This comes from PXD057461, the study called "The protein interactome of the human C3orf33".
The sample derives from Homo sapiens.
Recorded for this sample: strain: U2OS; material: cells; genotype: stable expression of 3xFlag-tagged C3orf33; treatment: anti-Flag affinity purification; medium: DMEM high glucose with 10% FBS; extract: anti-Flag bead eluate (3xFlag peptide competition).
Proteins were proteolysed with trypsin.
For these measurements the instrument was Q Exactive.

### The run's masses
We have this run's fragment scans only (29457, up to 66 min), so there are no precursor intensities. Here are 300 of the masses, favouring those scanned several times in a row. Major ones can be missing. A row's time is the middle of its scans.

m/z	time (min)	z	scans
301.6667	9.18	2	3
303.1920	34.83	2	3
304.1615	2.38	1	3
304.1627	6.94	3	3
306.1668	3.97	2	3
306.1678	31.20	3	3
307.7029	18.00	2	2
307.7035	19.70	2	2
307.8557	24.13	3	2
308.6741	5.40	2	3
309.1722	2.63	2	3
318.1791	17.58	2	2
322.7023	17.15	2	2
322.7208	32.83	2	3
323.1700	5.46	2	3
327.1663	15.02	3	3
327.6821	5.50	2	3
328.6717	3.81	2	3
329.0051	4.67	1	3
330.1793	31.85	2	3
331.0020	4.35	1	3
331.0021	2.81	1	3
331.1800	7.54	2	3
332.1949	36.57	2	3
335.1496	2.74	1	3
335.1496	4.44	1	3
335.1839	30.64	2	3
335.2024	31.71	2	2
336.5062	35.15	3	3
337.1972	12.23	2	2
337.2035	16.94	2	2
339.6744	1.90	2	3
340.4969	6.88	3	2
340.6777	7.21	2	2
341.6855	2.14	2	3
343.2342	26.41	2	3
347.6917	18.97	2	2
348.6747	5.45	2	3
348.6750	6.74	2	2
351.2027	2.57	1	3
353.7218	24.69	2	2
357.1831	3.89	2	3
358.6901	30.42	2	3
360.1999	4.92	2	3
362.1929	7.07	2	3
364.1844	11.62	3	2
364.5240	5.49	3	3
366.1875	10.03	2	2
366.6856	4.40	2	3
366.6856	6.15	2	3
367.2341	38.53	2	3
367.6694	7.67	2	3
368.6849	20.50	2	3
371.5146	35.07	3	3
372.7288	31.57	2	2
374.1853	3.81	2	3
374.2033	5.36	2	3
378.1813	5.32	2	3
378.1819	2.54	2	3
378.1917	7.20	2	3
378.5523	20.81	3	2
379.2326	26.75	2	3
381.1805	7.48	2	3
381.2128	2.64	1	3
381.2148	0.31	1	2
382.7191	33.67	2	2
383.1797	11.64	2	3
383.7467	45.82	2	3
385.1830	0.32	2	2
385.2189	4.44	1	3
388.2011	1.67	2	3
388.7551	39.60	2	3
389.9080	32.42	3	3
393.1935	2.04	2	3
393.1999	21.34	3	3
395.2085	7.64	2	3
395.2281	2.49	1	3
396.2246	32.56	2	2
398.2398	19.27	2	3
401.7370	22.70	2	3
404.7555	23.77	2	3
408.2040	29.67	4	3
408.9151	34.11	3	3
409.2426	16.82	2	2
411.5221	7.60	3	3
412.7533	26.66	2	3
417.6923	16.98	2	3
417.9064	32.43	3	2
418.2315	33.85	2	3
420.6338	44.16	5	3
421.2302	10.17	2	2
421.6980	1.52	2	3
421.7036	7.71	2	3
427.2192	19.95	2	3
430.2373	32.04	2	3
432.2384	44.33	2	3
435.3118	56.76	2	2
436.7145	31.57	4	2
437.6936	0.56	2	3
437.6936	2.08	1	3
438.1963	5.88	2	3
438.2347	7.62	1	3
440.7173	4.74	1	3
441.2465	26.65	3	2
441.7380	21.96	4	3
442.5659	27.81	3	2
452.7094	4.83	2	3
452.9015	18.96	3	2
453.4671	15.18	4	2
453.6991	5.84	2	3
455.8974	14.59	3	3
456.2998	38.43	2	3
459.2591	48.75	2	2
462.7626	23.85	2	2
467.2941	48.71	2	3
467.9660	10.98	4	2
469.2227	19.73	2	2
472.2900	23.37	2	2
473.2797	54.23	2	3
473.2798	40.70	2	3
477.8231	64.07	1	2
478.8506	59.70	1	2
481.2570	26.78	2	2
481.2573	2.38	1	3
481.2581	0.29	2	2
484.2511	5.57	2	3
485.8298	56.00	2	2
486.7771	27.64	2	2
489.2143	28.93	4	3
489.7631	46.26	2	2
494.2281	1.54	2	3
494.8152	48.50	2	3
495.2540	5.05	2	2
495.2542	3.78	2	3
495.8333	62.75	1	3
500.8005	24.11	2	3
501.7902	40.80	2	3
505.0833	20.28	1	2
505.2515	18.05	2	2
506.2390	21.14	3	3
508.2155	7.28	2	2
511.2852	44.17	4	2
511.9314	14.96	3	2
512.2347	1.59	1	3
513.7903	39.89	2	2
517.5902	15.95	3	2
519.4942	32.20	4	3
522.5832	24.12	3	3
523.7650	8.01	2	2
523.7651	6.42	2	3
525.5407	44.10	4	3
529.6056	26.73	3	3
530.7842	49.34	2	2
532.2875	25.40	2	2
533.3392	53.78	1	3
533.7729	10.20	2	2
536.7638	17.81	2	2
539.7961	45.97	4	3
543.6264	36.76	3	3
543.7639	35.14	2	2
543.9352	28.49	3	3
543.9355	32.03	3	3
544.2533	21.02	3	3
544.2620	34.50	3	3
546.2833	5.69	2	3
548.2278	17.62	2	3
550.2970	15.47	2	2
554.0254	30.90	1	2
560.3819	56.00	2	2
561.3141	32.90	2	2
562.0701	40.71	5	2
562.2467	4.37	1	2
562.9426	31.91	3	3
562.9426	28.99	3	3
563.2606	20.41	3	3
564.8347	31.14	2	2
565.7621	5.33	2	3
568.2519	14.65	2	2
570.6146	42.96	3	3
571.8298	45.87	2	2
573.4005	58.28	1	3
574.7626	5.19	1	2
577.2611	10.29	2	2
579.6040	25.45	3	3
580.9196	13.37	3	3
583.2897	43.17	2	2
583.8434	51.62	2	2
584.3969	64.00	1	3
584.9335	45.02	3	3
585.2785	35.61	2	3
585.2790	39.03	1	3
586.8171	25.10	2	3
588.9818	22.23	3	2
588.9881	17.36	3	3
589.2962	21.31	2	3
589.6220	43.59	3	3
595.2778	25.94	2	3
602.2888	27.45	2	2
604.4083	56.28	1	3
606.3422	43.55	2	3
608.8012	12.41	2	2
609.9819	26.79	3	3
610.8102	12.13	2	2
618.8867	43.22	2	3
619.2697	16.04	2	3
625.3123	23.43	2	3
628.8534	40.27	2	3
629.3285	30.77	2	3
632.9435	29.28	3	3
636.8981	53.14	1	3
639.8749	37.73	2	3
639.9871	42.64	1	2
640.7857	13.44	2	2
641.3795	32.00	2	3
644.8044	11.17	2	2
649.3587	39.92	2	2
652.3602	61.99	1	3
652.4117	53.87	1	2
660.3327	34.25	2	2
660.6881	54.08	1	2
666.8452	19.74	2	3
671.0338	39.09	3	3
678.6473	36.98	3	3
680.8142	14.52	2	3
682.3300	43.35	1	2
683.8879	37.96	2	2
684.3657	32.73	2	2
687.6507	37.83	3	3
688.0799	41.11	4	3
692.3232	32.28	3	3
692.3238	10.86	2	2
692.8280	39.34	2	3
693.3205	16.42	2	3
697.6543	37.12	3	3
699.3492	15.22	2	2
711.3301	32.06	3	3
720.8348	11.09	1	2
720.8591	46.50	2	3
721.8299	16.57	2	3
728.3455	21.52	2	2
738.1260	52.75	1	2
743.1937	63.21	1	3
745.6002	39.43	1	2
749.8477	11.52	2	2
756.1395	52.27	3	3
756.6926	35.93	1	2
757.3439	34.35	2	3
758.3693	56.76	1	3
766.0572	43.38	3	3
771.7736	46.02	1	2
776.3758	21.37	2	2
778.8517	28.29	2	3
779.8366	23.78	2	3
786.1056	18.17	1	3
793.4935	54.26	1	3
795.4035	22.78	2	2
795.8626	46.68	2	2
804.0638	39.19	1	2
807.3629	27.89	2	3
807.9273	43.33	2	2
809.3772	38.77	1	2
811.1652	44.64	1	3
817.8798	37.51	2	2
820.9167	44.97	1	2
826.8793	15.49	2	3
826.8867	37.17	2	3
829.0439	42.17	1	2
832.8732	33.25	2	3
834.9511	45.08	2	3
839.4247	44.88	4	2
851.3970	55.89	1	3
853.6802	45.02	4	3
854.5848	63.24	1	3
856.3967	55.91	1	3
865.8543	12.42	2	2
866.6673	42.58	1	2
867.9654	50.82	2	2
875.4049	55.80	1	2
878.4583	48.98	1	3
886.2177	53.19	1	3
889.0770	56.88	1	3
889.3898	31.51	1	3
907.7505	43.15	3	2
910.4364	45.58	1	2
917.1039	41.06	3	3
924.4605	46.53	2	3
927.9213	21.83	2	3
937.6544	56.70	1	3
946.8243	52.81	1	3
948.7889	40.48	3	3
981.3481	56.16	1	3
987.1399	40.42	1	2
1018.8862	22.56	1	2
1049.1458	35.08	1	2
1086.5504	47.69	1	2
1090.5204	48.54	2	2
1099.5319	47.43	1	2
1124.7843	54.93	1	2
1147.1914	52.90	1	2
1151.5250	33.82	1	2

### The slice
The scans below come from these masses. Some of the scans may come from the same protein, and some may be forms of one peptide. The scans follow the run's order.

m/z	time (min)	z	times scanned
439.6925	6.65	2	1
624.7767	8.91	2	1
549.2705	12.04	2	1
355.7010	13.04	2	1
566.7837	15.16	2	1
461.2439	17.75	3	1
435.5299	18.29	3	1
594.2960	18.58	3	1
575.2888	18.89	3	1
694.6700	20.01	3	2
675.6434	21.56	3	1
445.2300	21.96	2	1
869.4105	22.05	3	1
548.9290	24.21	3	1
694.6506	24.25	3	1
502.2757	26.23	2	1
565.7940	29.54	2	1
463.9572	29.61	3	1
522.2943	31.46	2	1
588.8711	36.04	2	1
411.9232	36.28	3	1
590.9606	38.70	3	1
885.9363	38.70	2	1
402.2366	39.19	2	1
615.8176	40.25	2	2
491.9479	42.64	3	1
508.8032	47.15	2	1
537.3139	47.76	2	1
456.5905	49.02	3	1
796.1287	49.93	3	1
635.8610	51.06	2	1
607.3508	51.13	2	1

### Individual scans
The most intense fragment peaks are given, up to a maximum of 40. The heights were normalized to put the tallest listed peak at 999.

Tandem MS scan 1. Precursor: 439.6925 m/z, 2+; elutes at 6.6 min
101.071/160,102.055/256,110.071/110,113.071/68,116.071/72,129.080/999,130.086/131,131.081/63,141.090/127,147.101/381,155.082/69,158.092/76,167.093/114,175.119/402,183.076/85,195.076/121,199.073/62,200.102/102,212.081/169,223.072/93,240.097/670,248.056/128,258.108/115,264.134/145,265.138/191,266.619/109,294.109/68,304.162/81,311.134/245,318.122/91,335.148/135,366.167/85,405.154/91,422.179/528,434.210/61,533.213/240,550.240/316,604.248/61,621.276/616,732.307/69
Interpreted peaks: 175.119: y1; 335.148: y2; 422.179: y3; 550.240: y4; 621.276: y5; 258.108: b2; 158.092: y1-NH3; 318.122: y2-NH3; 405.154: y3-NH3; 533.213: y4-NH3; 266.619: y4-H2O++; 604.248: y5-NH3; 732.307: y6-NH3; 366.167: y6-H2O++; 240.097: b2-H2O; 311.134: b3-H2O; 102.055: a1; 200.102: internal QA; 101.071: imm. Q
Leading candidate: EQAQSC[+57.0215]R - 99%

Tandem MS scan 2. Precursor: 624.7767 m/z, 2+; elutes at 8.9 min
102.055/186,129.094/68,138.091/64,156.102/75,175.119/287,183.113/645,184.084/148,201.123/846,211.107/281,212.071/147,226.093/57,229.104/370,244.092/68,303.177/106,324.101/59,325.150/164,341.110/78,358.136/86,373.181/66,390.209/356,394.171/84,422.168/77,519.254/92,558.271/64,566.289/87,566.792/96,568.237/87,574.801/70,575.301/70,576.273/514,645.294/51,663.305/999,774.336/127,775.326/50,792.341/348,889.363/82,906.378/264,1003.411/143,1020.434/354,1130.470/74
Interpreted peaks: 175.119: y1; 303.177: y2; 390.209: y3; 519.254: y4; 576.273: y5; 663.305: y6; 792.341: y7; 1020.434: y9; 373.181: y3-NH3; 645.294: y6-H2O; 774.336: y7-H2O; 775.326: y7-NH3; 889.363: y8-NH3; 1003.411: y9-NH3; 211.107: b2-H2O; 325.150: b3-H2O; 568.237: b5-H2O; 102.055: a1; 201.123: a2; 244.092: internal NE; 358.136: internal NNE
Leading candidate: EVNNESGESQR - 99%

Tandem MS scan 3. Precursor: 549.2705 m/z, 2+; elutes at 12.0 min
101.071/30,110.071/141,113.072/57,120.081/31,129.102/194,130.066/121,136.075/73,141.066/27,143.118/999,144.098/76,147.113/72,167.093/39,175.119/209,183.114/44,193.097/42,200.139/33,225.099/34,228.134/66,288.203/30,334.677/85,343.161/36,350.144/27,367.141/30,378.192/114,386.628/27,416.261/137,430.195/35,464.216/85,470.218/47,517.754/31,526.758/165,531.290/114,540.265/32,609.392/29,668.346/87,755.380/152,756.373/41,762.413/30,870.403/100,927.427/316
Interpreted peaks: 175.119: y1; 416.261: y3; 531.290: y4; 668.346: y5; 334.677: y5++; 755.380: y6; 378.192: y6++; 870.403: y7; 927.427: y8; 464.216: y8++; 228.134: b2; 343.161: b3; 430.195: b4; 143.118: a1; 200.139: a2; 540.265: p-H2O++; 225.099: internal SH; 101.071: imm. Q; 110.071: imm. H
Leading candidate: [+57.0215]-LGDSHDLQR - 85%

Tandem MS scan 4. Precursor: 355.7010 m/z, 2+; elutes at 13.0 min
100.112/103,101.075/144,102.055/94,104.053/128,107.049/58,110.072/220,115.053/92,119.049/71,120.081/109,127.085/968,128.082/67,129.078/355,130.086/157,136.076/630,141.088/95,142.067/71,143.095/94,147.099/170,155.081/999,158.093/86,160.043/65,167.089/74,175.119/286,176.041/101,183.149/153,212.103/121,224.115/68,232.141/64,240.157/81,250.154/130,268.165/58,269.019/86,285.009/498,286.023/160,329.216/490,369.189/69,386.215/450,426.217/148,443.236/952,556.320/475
Interpreted peaks: 175.119: y1; 232.141: y2; 386.215: y4; 443.236: y5; 556.320: y6; 155.081: b2; 268.165: b3; 158.093: y1-NH3; 369.189: y4-NH3; 250.154: b3-H2O; 127.085: a2; 212.103: internal GPG
Leading candidate: GPLGPGGR - 99%

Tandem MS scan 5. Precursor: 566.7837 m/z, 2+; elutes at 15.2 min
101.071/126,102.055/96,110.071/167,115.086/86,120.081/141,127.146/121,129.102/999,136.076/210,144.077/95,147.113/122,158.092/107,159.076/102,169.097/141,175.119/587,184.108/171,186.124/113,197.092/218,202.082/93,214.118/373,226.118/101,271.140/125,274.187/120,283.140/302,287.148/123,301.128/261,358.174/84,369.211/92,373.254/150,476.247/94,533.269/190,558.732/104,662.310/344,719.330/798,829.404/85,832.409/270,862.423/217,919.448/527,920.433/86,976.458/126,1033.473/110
Interpreted peaks: 175.119: y1; 476.247: y4; 662.310: y5; 719.330: y6; 832.409: y7; 919.448: y8; 214.118: b2; 829.404: b8; 158.092: y1-NH3; 358.174: y3-NH3; 197.092: b2-NH3; 283.140: b3-H2O; 186.124: a2; 202.082: internal NS; 102.055: imm. E
Leading candidate: VNSLGE[+57.0215]TAER - 55%; else VNSLGETAE[+57.0215]R - 20%
The fragments leave the site open.

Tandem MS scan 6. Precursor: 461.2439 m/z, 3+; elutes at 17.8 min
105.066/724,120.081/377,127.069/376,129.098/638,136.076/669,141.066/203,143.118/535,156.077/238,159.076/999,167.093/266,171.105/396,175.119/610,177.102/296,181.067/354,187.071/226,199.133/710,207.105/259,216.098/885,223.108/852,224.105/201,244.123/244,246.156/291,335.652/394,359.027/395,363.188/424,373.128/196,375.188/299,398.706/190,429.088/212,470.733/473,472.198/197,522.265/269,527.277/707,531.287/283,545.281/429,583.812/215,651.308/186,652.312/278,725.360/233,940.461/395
Interpreted peaks: 175.119: y1; 531.287: y4; 363.188: y5++; 398.706: y6++; 940.461: y8; 470.733: y8++; 527.277: y9++; 583.812: y10++; 216.098: b2
Leading candidate: SQLLGSAH[+57.0215]EVQR - 90%

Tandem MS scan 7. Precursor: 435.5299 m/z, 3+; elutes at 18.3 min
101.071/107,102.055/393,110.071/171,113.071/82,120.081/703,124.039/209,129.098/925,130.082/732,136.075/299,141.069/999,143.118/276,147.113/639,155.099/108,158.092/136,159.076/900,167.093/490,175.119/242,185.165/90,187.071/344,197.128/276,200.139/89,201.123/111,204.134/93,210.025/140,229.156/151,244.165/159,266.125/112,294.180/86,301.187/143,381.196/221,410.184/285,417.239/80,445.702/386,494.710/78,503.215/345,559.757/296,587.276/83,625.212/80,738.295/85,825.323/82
Interpreted peaks: 147.113: y1; 294.180: y2; 410.184: y6++; 445.702: y7++; 503.215: y8++; 559.757: y9++; 187.071: b2; 159.076: a2; 102.055: imm. E; 110.071: imm. H; 120.081: imm. F
Leading candidate: GEIDAH[+57.0215]EDSFK - 55%; else GEIDAHE[+57.0215]DSFK - 10%; else GEIDAHED[+57.0215]SFK - 5%
The fragments leave the site open.

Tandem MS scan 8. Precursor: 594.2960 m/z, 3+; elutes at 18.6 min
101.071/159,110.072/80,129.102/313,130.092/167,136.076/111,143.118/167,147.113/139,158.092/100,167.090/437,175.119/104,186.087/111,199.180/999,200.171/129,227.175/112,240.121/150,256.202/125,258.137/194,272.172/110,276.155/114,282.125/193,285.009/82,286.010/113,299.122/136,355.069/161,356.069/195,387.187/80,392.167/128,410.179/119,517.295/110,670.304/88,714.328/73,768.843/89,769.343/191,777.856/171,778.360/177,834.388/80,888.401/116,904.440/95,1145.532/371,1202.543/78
Interpreted peaks: 147.113: y1; 276.155: y2; 517.295: y4; 1145.532: y10; 670.304: y11++; 777.856: y13++; 227.175: b2; 129.102: y1-H2O; 387.187: y3-NH3; 768.843: y13-H2O++; 769.343: y13-NH3++; 199.180: a2; 392.167: internal QSH[+57.0215]-H2O; 410.179: internal QSH[+57.0215]; 101.071: imm. Q; 110.072: imm. H; 778.360: y13++ M+1
Leading candidate: LIQSH[+57.0215]PESAEDLQEK - 70%

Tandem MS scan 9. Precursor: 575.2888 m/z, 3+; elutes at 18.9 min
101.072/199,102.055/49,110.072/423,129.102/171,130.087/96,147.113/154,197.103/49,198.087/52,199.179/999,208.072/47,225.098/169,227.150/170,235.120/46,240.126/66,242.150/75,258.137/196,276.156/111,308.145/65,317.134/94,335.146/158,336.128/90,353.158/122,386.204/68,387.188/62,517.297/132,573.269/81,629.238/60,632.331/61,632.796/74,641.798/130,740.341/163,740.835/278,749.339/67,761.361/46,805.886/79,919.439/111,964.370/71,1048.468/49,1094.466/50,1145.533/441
Interpreted peaks: 147.113: y1; 276.156: y2; 517.297: y4; 632.331: y5; 761.361: y6; 919.439: y8; 1048.468: y9; 1145.533: y10; 573.269: y10++; 641.798: y11++; 749.339: y13++; 805.886: y14++; 129.102: y1-H2O; 130.087: y1-NH3; 386.204: y3-H2O; 387.188: y3-NH3; 632.796: y11-H2O++; 740.341: y13-H2O++; 740.835: y13-NH3++; 199.179: a2; 197.103: internal SH-CO; 225.098: internal SH; 235.120: internal HP; 242.150: internal IQ; 335.146: internal QSH-H2O; 353.158: internal QSH; 629.238: internal PESAED; 101.072: imm. Q; 102.055: imm. E; 110.072: imm. H
Leading candidate: LIQSHPESAEDLQEK - 99%

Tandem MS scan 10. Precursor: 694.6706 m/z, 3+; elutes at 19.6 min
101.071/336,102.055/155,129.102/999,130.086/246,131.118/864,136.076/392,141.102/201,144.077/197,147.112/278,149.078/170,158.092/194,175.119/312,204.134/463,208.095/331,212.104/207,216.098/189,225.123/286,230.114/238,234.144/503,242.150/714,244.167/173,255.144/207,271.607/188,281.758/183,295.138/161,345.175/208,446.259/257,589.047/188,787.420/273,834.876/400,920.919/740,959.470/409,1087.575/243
Interpreted peaks: 147.112: y1; 234.144: y2; 787.420: y7; 959.470: y8; 1087.575: y9; 834.876: y14++; 920.919: y16++; 242.150: b2; 129.102: y1-H2O; 130.086: y1-NH3; 345.175: y3-NH3; 225.123: b2-NH3; 216.098: internal TN; 230.114: internal QT; 101.071: imm. Q; 102.055: imm. E; 136.076: imm. Y
Leading candidate: LQTASDESYKD[+57.0215]PTNIQSK - 35%

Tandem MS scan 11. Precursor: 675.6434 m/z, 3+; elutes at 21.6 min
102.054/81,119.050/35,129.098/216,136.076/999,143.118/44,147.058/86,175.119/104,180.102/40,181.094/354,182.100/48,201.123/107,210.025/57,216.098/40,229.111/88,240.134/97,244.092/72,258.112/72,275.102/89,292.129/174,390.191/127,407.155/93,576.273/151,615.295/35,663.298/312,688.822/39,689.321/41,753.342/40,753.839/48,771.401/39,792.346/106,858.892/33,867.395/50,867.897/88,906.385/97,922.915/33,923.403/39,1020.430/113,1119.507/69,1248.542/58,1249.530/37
Against scan 2, this peptide measures about 776.37 Da heavier. Shared peaks include scan 2's y1, y5, y6, y7 and y9.
Interpreted peaks: 175.119: y1; 576.273: y5; 663.298: y6; 792.346: y7; 906.385: y8; 1020.430: y9; 1119.507: y10; 1248.542: y11; 688.822: y12++; 753.342: y13++; 867.395: y15++; 292.129: b2; 407.155: b3; 753.839: b13++; 858.892: y15-NH3++; 922.915: y16-NH3++; 275.102: b2-NH3; 216.098: internal SQ; 244.092: internal QD; 102.054: imm. E; 136.076: imm. Y; 689.321: y12++ M+1; 867.897: y15++ M+1
Leading candidate: YQDIEKEVNNESGESQR - 99%

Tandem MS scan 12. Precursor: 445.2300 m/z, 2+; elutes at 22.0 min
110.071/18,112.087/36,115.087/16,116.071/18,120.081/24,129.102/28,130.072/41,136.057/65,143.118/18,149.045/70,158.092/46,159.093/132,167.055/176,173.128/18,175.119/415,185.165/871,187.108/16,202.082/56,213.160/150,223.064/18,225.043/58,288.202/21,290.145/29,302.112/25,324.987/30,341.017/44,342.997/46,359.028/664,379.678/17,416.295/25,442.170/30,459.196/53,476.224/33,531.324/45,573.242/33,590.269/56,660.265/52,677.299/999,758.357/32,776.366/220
Interpreted peaks: 175.119: y1; 290.145: y2; 476.224: y3; 590.269: y4; 677.299: y5; 776.366: y6; 213.160: b2; 158.092: y1-NH3; 459.196: y3-NH3; 573.242: y4-NH3; 758.357: y6-H2O; 379.678: y6-H2O++; 185.165: a2; 187.108: internal VS; 202.082: internal SN; 302.112: internal WD; 112.087: imm. R-NH3; 159.093: imm. W
Leading candidate: IVSNWDR - 99%

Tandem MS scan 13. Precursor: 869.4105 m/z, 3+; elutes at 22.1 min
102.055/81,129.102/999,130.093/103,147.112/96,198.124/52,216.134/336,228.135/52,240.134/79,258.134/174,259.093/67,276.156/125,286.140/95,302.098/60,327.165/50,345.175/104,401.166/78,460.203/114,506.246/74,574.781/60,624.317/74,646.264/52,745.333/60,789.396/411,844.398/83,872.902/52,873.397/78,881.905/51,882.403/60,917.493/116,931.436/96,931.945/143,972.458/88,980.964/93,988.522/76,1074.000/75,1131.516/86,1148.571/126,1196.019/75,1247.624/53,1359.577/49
Interpreted peaks: 147.112: y1; 276.156: y2; 506.246: y4; 789.396: y7; 917.493: y8; 988.522: y9; 1148.571: y10; 574.781: y10++; 1247.624: y11; 624.317: y11++; 881.905: y15++; 931.436: y16++; 980.964: y17++; 1074.000: y19++; 1131.516: y20++; 216.134: b2; 345.175: b3; 460.203: b4; 646.264: b6; 745.333: b7; 844.398: b8; 972.458: b9; 1359.577: b12; 129.102: y1-H2O; 872.902: y15-H2O++; 873.397: y15-NH3++; 198.124: b2-H2O; 327.165: b3-H2O; 228.135: internal VQ; 259.093: internal EE; 286.140: internal GEV; 302.098: internal EDG; 401.166: internal DGEV; 102.055: imm. E; 882.403: y15++ M+1; 931.945: y16++ M+1
Leading candidate: SKEDGEVVQEEEVC[+57.0215]AKPSVTEEK - 99%

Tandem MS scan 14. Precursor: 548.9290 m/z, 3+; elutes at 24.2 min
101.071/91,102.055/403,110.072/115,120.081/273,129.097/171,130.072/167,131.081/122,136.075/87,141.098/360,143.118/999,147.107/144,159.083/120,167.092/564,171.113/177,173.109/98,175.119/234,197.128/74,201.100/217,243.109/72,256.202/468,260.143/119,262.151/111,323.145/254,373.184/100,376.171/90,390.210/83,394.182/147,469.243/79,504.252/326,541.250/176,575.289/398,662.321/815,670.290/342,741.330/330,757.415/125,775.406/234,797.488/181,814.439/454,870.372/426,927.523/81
Interpreted peaks: 175.119: y1; 262.151: y2; 390.210: y3; 504.252: y4; 575.289: y5; 662.321: y6; 775.406: y7; 323.145: b2; 394.182: b3; 541.250: b4; 670.290: b5; 741.330: b6; 870.372: b7; 373.184: y3-NH3; 376.171: b3-H2O; 167.092: a1; 243.109: internal NQ; 101.071: imm. Q; 102.055: imm. E; 110.072: imm. H; 120.081: imm. F
Leading candidate: [+57.0215]-HQAFEAELSANQSR - 40%; else H[+57.0215]QAFEAELSANQSR - 35%
The fragments leave the site open.

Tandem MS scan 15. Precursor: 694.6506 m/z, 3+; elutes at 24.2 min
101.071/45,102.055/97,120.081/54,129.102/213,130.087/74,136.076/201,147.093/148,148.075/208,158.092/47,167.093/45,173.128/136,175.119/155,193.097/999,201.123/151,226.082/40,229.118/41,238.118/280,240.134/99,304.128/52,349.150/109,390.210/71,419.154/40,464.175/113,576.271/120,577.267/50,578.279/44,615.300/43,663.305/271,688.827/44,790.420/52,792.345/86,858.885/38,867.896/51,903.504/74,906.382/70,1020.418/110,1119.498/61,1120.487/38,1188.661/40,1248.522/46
Compared with scan 11, this peptide measures about 57.02 Da heavier. Shared peaks include scan 11's y5, y6, y7, y8, y9, y10, y11 and y12++. Shifted by that mass: that scan's b2 to 349.150, b3 to 464.175.
Interpreted peaks: 175.119: y1; 390.210: y3; 576.271: y5; 663.305: y6; 792.345: y7; 906.382: y8; 1020.418: y9; 1119.498: y10; 1248.522: y11; 688.827: y12++; 349.150: b2; 464.175: b3; 577.267: b4; 158.092: y1-NH3; 858.885: y15-NH3++; 193.097: a1; 201.123: internal DI-CO; 229.118: internal DI; 101.071: imm. Q; 102.055: imm. E; 136.076: imm. Y
Leading candidate: [+57.0215]-YQDIEKEVNNESGESQR - 75%

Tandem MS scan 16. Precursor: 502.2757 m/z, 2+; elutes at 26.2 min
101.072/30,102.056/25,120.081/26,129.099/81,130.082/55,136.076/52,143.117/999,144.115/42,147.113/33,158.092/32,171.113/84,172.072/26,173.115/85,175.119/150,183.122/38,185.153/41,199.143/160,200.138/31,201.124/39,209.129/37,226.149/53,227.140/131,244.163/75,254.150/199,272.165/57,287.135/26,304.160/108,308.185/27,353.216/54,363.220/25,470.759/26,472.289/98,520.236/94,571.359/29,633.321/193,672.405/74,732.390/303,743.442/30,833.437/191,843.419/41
Interpreted peaks: 175.119: y1; 304.160: y2; 520.236: y4; 633.321: y5; 732.390: y6; 833.437: y7; 171.113: b1; 158.092: y1-NH3; 287.135: y2-NH3; 254.150: b2-H2O; 353.216: b3-H2O; 143.117: a1; 244.163: a2; 201.124: internal TV; 102.056: imm. E
Leading candidate: [+57.0215]-LTVLSEER - 90%

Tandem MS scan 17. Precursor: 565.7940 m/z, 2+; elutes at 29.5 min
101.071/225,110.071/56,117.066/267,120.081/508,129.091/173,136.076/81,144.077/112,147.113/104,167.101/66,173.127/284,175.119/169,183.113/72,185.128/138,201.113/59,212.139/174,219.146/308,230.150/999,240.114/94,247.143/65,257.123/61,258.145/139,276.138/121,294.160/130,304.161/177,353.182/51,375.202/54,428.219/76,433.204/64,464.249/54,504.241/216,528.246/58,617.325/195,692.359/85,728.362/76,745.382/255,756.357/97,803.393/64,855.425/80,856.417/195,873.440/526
Interpreted peaks: 175.119: y1; 304.161: y2; 433.204: y3; 504.241: y4; 617.325: y5; 745.382: y6; 873.440: y7; 258.145: b2; 728.362: y6-NH3; 855.425: y7-H2O; 856.417: y7-NH3; 428.219: y7-H2O++; 117.066: a1; 230.150: a2; 185.128: internal LA; 257.123: internal QQ; 101.071: imm. Q
Leading candidate: [+57.0215]-SLQQLAEER - 55%

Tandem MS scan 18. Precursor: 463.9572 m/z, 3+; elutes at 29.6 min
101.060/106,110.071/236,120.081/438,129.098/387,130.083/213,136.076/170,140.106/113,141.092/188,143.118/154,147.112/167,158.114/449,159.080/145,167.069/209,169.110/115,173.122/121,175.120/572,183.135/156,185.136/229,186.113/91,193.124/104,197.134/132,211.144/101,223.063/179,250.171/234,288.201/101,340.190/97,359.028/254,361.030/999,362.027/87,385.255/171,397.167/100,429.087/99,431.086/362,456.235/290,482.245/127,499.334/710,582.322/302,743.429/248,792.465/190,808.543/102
Interpreted peaks: nothing assigned
Leading candidate: not identified

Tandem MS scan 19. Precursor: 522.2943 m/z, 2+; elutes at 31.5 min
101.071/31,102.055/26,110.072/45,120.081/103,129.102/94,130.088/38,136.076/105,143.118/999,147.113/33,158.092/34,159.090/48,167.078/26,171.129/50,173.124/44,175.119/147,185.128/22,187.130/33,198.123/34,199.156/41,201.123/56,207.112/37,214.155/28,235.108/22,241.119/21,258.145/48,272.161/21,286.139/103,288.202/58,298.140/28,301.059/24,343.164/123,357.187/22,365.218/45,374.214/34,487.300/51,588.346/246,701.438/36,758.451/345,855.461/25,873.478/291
Interpreted peaks: 175.119: y1; 374.214: y3; 487.300: y4; 588.346: y5; 758.451: y7; 873.478: y8; 286.139: b2; 343.164: b3; 158.092: y1-NH3; 357.187: y3-NH3; 855.461: y8-H2O; 143.118: a1; 258.145: a2; 272.161: internal GIT; 101.071: imm. Q
Leading candidate: [+57.0215]-IDGITIQAR - 85%

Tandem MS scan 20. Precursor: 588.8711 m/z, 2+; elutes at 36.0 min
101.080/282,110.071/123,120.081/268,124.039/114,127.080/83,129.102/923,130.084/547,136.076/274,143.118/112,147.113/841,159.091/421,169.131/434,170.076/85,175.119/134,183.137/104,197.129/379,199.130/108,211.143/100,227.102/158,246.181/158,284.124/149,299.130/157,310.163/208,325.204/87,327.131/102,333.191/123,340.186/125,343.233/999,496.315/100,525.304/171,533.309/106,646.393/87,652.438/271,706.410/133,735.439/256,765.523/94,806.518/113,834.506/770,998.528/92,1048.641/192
Interpreted peaks: 147.113: y1; 246.181: y2; 343.233: y3; 652.438: y6; 765.523: y7; 496.315: y9++; 1048.641: y10; 525.304: b5; 735.439: b7; 834.506: b8; 129.102: y1-H2O; 130.084: y1-NH3; 806.518: a8; 197.129: internal VP; 211.143: internal LP; 227.102: internal PE; 284.124: internal GPE; 340.186: internal PEL
Leading candidate: KGPELPLVPVK - 99%

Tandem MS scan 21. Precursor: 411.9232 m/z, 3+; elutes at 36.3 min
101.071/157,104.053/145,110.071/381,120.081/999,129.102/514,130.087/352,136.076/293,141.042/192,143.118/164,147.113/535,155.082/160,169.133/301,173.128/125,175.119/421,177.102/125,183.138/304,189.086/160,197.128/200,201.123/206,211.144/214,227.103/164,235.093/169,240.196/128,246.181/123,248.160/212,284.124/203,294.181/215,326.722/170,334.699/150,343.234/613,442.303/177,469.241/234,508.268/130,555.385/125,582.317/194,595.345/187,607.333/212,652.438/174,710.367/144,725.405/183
Compared with scan 20, this peptide measures about 57.02 Da heavier. Shared peaks include that scan's y1, y2, y3 and y6. Moved by the same mass: that scan's b5 to 582.317.
Interpreted peaks: 147.113: y1; 246.181: y2; 343.234: y3; 442.303: y4; 555.385: y5; 652.438: y6; 326.722: y6++; 469.241: b4; 582.317: b5; 129.102: y1-H2O; 130.087: y1-NH3; 284.124: internal GPE
Leading candidate: [+57.0215]-KGPELPLVPVK - 50%; else KGPE[+57.0215]LPLVPVK - 15%
The fragments leave the site open.

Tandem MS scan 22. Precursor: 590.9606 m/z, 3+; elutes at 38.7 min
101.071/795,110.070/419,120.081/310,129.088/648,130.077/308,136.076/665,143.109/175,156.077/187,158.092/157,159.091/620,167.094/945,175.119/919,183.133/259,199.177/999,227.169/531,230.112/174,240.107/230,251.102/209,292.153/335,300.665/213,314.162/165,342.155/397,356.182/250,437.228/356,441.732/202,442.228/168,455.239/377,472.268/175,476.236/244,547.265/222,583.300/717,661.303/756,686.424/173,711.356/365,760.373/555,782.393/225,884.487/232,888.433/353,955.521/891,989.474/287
Interpreted peaks: 175.119: y1; 547.265: y4; 661.303: y5; 760.373: y6; 888.433: y7; 989.474: y8; 342.155: b2; 455.239: b3; 583.300: b4; 292.153: b4++; 711.356: b5; 356.182: b5++; 782.393: b6; 442.228: b7++; 158.092: y1-NH3; 437.228: b3-H2O; 167.094: a1; 314.162: a2; 230.112: internal TQ; 101.071: imm. Q; 110.070: imm. H; 120.081: imm. F; 159.091: imm. W
Leading candidate: [+57.0215]-HFLQQATQVNAWDR - 55%; else H[+57.0215]FLQQATQVNAWDR - 15%
The fragments leave the site open.

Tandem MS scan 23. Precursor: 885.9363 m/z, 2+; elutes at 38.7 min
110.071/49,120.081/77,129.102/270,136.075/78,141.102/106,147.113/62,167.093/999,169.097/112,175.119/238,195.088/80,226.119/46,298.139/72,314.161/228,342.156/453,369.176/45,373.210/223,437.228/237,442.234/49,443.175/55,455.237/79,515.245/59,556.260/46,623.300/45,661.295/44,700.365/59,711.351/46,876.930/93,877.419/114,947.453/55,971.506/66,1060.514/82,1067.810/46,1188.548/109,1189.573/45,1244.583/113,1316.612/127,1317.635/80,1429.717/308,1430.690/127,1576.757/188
Interpreted peaks: 175.119: y1; 661.295: y5; 1060.514: y9; 1188.548: y10; 1316.612: y11; 1429.717: y12; 1576.757: y13; 342.156: b2; 455.237: b3; 711.351: b5; 437.228: b3-H2O; 167.093: a1; 314.161: a2; 876.930: p-H2O++; 877.419: p-NH3++; 110.071: imm. H; 120.081: imm. F
Leading candidate: H[+57.0215]FLQQATQVNAWDR - 30%; else [+57.0215]-HFLQQATQVNAWDR - 5%
The fragments leave the site open.

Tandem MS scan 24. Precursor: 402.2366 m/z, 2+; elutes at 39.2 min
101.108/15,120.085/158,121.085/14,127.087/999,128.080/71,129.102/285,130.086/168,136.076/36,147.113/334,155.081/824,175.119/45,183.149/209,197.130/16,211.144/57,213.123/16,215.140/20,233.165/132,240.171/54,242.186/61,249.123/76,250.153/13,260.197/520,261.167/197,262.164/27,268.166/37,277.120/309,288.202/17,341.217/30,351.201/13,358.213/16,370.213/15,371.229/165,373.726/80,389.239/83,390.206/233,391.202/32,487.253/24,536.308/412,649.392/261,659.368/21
Interpreted peaks: 147.113: y1; 260.197: y2; 389.239: y3; 536.308: y4; 649.392: y5; 373.726: y6++; 155.081: b2; 268.166: b3; 129.102: y1-H2O; 130.086: y1-NH3; 242.186: y2-H2O; 371.229: y3-H2O; 250.153: b3-H2O; 127.087: a2; 240.171: a3; 183.149: internal PI-CO; 211.144: internal PI; 249.123: internal FE-CO; 277.120: internal FE; 358.213: internal PIF; 487.253: internal PIFE; 101.108: imm. K
Leading candidate: GPIFELK - 99%

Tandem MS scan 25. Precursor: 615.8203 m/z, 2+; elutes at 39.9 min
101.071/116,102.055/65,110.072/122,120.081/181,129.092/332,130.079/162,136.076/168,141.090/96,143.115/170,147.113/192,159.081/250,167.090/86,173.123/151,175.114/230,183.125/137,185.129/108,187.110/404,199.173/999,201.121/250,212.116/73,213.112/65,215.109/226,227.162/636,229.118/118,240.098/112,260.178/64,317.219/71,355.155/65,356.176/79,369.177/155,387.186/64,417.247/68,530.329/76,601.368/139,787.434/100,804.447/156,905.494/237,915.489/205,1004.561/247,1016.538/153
Interpreted peaks: 417.247: y3; 530.329: y4; 601.368: y5; 787.434: y6; 915.489: y8; 1016.538: y9; 187.110: a2; 102.055: imm. E
Leading candidate: DVTGAE[+57.0215]ALLER - 75%

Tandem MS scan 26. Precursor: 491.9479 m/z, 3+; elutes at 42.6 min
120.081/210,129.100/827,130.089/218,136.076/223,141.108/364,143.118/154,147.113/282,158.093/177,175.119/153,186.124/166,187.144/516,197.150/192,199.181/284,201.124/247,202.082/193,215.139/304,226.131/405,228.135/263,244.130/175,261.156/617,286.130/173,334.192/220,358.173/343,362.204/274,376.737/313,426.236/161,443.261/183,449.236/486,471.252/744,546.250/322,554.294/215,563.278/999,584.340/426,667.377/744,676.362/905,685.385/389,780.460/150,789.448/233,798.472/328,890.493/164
Interpreted peaks: 147.113: y1; 261.156: y2; 362.204: y3; 449.236: y4; 563.278: y5; 676.362: y6; 789.448: y7; 890.493: y8; 186.124: b1; 358.173: b3; 471.252: b4; 584.340: b5; 685.385: b6; 798.472: b7; 244.130: y2-NH3; 546.250: y5-NH3; 667.377: b6-H2O; 334.192: b6-H2O++; 780.460: b7-H2O; 443.261: a4; 187.144: internal LT-CO; 202.082: internal NS; 215.139: internal LT; 228.135: internal LN
Leading candidate: [+57.0215]-KGDILTLLNSTNK - 70%; else K[+57.0215]GDILTLLNSTNK - 5%
The fragments leave the site open.

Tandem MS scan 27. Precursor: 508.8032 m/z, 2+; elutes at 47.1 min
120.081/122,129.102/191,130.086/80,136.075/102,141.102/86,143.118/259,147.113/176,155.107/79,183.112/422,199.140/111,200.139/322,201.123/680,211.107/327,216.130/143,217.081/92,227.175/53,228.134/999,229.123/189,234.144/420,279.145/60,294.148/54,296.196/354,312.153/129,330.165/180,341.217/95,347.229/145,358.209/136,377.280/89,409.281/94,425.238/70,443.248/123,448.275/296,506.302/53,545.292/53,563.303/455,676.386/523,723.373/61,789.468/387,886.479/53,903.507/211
Interpreted peaks: 147.113: y1; 234.144: y2; 347.229: y3; 448.275: y4; 563.303: y5; 676.386: y6; 789.468: y7; 903.507: y8; 228.134: b2; 341.217: b3; 129.102: y1-H2O; 130.086: y1-NH3; 216.130: y4-NH3++; 545.292: y5-H2O; 886.479: y8-NH3; 211.107: b2-NH3; 200.139: a2; 183.112: internal LS-H2O; 201.123: internal LS; 217.081: internal DT; 227.175: internal IL; 312.153: internal LDT-H2O; 330.165: internal LDT; 443.248: internal ILDT
Leading candidate: LNILDTLSK - 99%

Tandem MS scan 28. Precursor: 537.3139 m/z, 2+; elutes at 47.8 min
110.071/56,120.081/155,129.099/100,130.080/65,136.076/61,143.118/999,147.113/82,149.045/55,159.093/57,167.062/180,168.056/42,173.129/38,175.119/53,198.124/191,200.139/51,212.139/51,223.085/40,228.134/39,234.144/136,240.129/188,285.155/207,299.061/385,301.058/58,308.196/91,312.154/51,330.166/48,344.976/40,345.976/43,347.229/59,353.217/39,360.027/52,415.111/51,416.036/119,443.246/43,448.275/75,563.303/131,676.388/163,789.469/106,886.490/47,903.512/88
Relative to scan 27, the neutral mass is about 57.02 Da heavier. Shared peaks include scan 27's y1, y2, y3, y4, y5, y6, y7 and y8. Moved by the same mass: that scan's b2 to 285.155.
Interpreted peaks: 147.113: y1; 234.144: y2; 347.229: y3; 448.275: y4; 563.303: y5; 676.388: y6; 789.469: y7; 903.512: y8; 285.155: b2; 886.490: y8-NH3; 143.118: a1; 200.139: internal NI-CO; 228.134: internal NI; 312.154: internal LDT-H2O; 330.166: internal LDT; 443.246: internal ILDT
Leading candidate: [+57.0215]-LNILDTLSK - 85%

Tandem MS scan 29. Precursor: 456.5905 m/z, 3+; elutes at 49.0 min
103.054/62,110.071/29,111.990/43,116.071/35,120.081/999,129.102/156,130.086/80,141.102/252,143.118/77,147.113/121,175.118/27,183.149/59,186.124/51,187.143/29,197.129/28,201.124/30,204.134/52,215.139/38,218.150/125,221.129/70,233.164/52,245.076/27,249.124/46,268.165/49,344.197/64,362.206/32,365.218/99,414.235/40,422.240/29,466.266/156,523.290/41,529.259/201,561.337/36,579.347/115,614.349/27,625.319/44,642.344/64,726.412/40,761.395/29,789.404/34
Interpreted peaks: 147.113: y1; 218.150: y2; 365.218: y3; 466.266: y4; 579.347: y5; 726.412: y6; 186.124: b1; 414.235: b3; 529.259: b4; 642.344: b5; 129.102: y1-H2O; 130.086: y1-NH3; 201.124: y2-NH3; 561.337: y5-H2O; 268.165: b2-NH3; 625.319: b5-NH3; 614.349: a5; 187.143: internal LT-CO; 197.129: internal LT-H2O; 215.139: internal LT; 221.129: internal TF-CO; 245.076: internal ED; 249.124: internal TF; 344.197: internal FLT-H2O; 362.206: internal FLT; 120.081: imm. F
Leading candidate: [+57.0215]-KVEDLFLTFAK - 85%

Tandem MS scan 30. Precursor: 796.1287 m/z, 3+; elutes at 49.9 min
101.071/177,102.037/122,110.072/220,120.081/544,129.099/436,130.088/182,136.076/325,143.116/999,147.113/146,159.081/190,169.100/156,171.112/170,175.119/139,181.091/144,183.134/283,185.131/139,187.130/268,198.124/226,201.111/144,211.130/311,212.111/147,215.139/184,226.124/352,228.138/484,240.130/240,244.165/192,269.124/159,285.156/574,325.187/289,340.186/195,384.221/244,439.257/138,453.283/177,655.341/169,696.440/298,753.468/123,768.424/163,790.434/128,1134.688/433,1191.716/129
Interpreted peaks: 147.113: y1; 244.165: y2; 696.440: y6; 1134.688: y10; 171.112: b1; 285.156: b2; 384.221: b3; 655.341: b6; 768.424: b7; 130.088: y1-NH3; 143.116: a1; 325.187: internal VPQ; 340.186: internal PLE; 439.257: internal VPLE; 453.283: internal PQVK; 101.071: imm. Q
Leading candidate: [+57.0215]-LNVAAELVQGTVPLEVPQVKPK - 40%

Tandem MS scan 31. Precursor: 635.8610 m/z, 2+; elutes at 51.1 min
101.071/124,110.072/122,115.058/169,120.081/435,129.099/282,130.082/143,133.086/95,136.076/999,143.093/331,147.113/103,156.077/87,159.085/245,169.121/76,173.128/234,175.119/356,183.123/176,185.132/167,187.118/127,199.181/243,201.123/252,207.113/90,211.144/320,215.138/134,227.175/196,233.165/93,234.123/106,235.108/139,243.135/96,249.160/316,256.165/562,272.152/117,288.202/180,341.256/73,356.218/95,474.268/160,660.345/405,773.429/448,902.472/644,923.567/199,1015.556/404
Interpreted peaks: 175.119: y1; 288.202: y2; 474.268: y3; 660.345: y4; 773.429: y5; 902.472: y6; 1015.556: y7; 256.165: b3; 356.218: internal LLE
Leading candidate: AALLELWE[+57.0215]LR - 90%

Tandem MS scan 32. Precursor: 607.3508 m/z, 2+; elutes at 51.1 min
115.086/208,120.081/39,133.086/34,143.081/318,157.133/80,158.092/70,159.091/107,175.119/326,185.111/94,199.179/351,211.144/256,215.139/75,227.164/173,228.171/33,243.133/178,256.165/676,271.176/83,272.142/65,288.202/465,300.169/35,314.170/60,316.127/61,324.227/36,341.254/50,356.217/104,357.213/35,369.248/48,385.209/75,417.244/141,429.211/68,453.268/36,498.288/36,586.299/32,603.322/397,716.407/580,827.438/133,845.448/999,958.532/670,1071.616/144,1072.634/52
Against scan 31, the neutral mass is about 57.02 Da lighter. Shared peaks include that scan's b3, y1 and y2. Shifted by that mass: that scan's y3 to 417.244, y4 to 603.322, y5 to 716.407, y6 to 845.448, y7 to 958.532.
Interpreted peaks: 175.119: y1; 288.202: y2; 417.244: y3; 603.322: y4; 716.407: y5; 845.448: y6; 958.532: y7; 1071.616: y8; 143.081: b2; 256.165: b3; 369.248: b4; 498.288: b5; 158.092: y1-NH3; 271.176: y2-NH3; 586.299: y4-NH3; 827.438: y6-H2O; 115.086: a2; 228.171: a3; 341.254: a4; 215.139: internal LE-CO; 243.133: internal LE; 300.169: internal LW; 316.127: internal WE; 356.217: internal LLE; 429.211: internal ELW; 159.091: imm. W
Leading candidate: AALLELWELR - 99%

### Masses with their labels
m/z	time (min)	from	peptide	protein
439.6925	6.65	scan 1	EQAQSC[+57.0215]R	SPTAN1
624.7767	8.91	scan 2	EVNNESGESQR	AVEN
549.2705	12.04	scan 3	[+57.0215]-LGDSHDLQR	SPTAN1
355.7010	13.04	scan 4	GPLGPGGR	AVEN
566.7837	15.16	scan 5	VNSLGE[+57.0215]TAER (uncertain)	SPTAN1, if the peptide is right
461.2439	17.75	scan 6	SQLLGSAH[+57.0215]EVQR	SPTAN1
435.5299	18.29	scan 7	GEIDAH[+57.0215]EDSFK (uncertain)	SPTAN1, if the peptide is right
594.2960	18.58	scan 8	LIQSH[+57.0215]PESAEDLQEK (uncertain)	SPTAN1, if the peptide is right
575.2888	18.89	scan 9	LIQSHPESAEDLQEK	SPTAN1
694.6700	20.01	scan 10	LQTASDESYKD[+57.0215]PTNIQSK (only a guess)	SPTAN1, if the peptide is right
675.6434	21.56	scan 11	YQDIEKEVNNESGESQR	AVEN
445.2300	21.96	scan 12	IVSNWDR	AVEN
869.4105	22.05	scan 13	SKEDGEVVQEEEVC[+57.0215]AKPSVTEEK	AVEN
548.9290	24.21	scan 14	[+57.0215]-HQAFEAELSANQSR (only a guess)	SPTAN1, if the peptide is right
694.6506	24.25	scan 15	[+57.0215]-YQDIEKEVNNESGESQR (uncertain)	AVEN, if the peptide is right
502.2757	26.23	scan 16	[+57.0215]-LTVLSEER	SPTAN1
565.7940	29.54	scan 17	[+57.0215]-SLQQLAEER (uncertain)	SPTAN1, if the peptide is right
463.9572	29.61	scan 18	no label	-
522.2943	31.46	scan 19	[+57.0215]-IDGITIQAR	SPTAN1
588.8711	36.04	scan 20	KGPELPLVPVK	SNRNP40
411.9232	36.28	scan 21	[+57.0215]-KGPELPLVPVK (uncertain)	SNRNP40, if the peptide is right
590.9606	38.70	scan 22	[+57.0215]-HFLQQATQVNAWDR (uncertain)	NUP62, if the peptide is right
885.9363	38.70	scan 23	H[+57.0215]FLQQATQVNAWDR (only a guess)	NUP62, if the peptide is right
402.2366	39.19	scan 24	GPIFELK	AVEN
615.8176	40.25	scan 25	DVTGAE[+57.0215]ALLER (uncertain)	SPTAN1, if the peptide is right
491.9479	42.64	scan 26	[+57.0215]-KGDILTLLNSTNK (uncertain)	SPTAN1, if the peptide is right
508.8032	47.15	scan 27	LNILDTLSK	PSMD2
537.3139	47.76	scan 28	[+57.0215]-LNILDTLSK	PSMD2
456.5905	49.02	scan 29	[+57.0215]-KVEDLFLTFAK	SPTAN1
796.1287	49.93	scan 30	[+57.0215]-LNVAAELVQGTVPLEVPQVKPK (only a guess)	AVEN, if the peptide is right
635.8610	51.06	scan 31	AALLELWE[+57.0215]LR	SPTAN1
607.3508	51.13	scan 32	AALLELWELR	SPTAN1

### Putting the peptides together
- Scans 1, 3, 6, 9, 16, 19, 29, 31 and 32: 8 peptides of Spectrin alpha chain, non-erythrocytic 1 (SPTAN1, Q13813). These scans cover residues 442-459, 734-742, 951-957, 1226-1237, 1299-1313, 1335-1343 and 2088-2098 of its 2472 residues. Scans 5, 7, 8, 10, 14, 17, 25 and 26 may belong here too.
- Scans 2, 4, 11, 12, 13 and 24: 6 peptides of Cell death regulator Aven (AVEN, Q9NQS1). These scans cover residues 114-137, 231-245 and 313-335 of its 362 residues. Scans 15 and 30 may belong here too.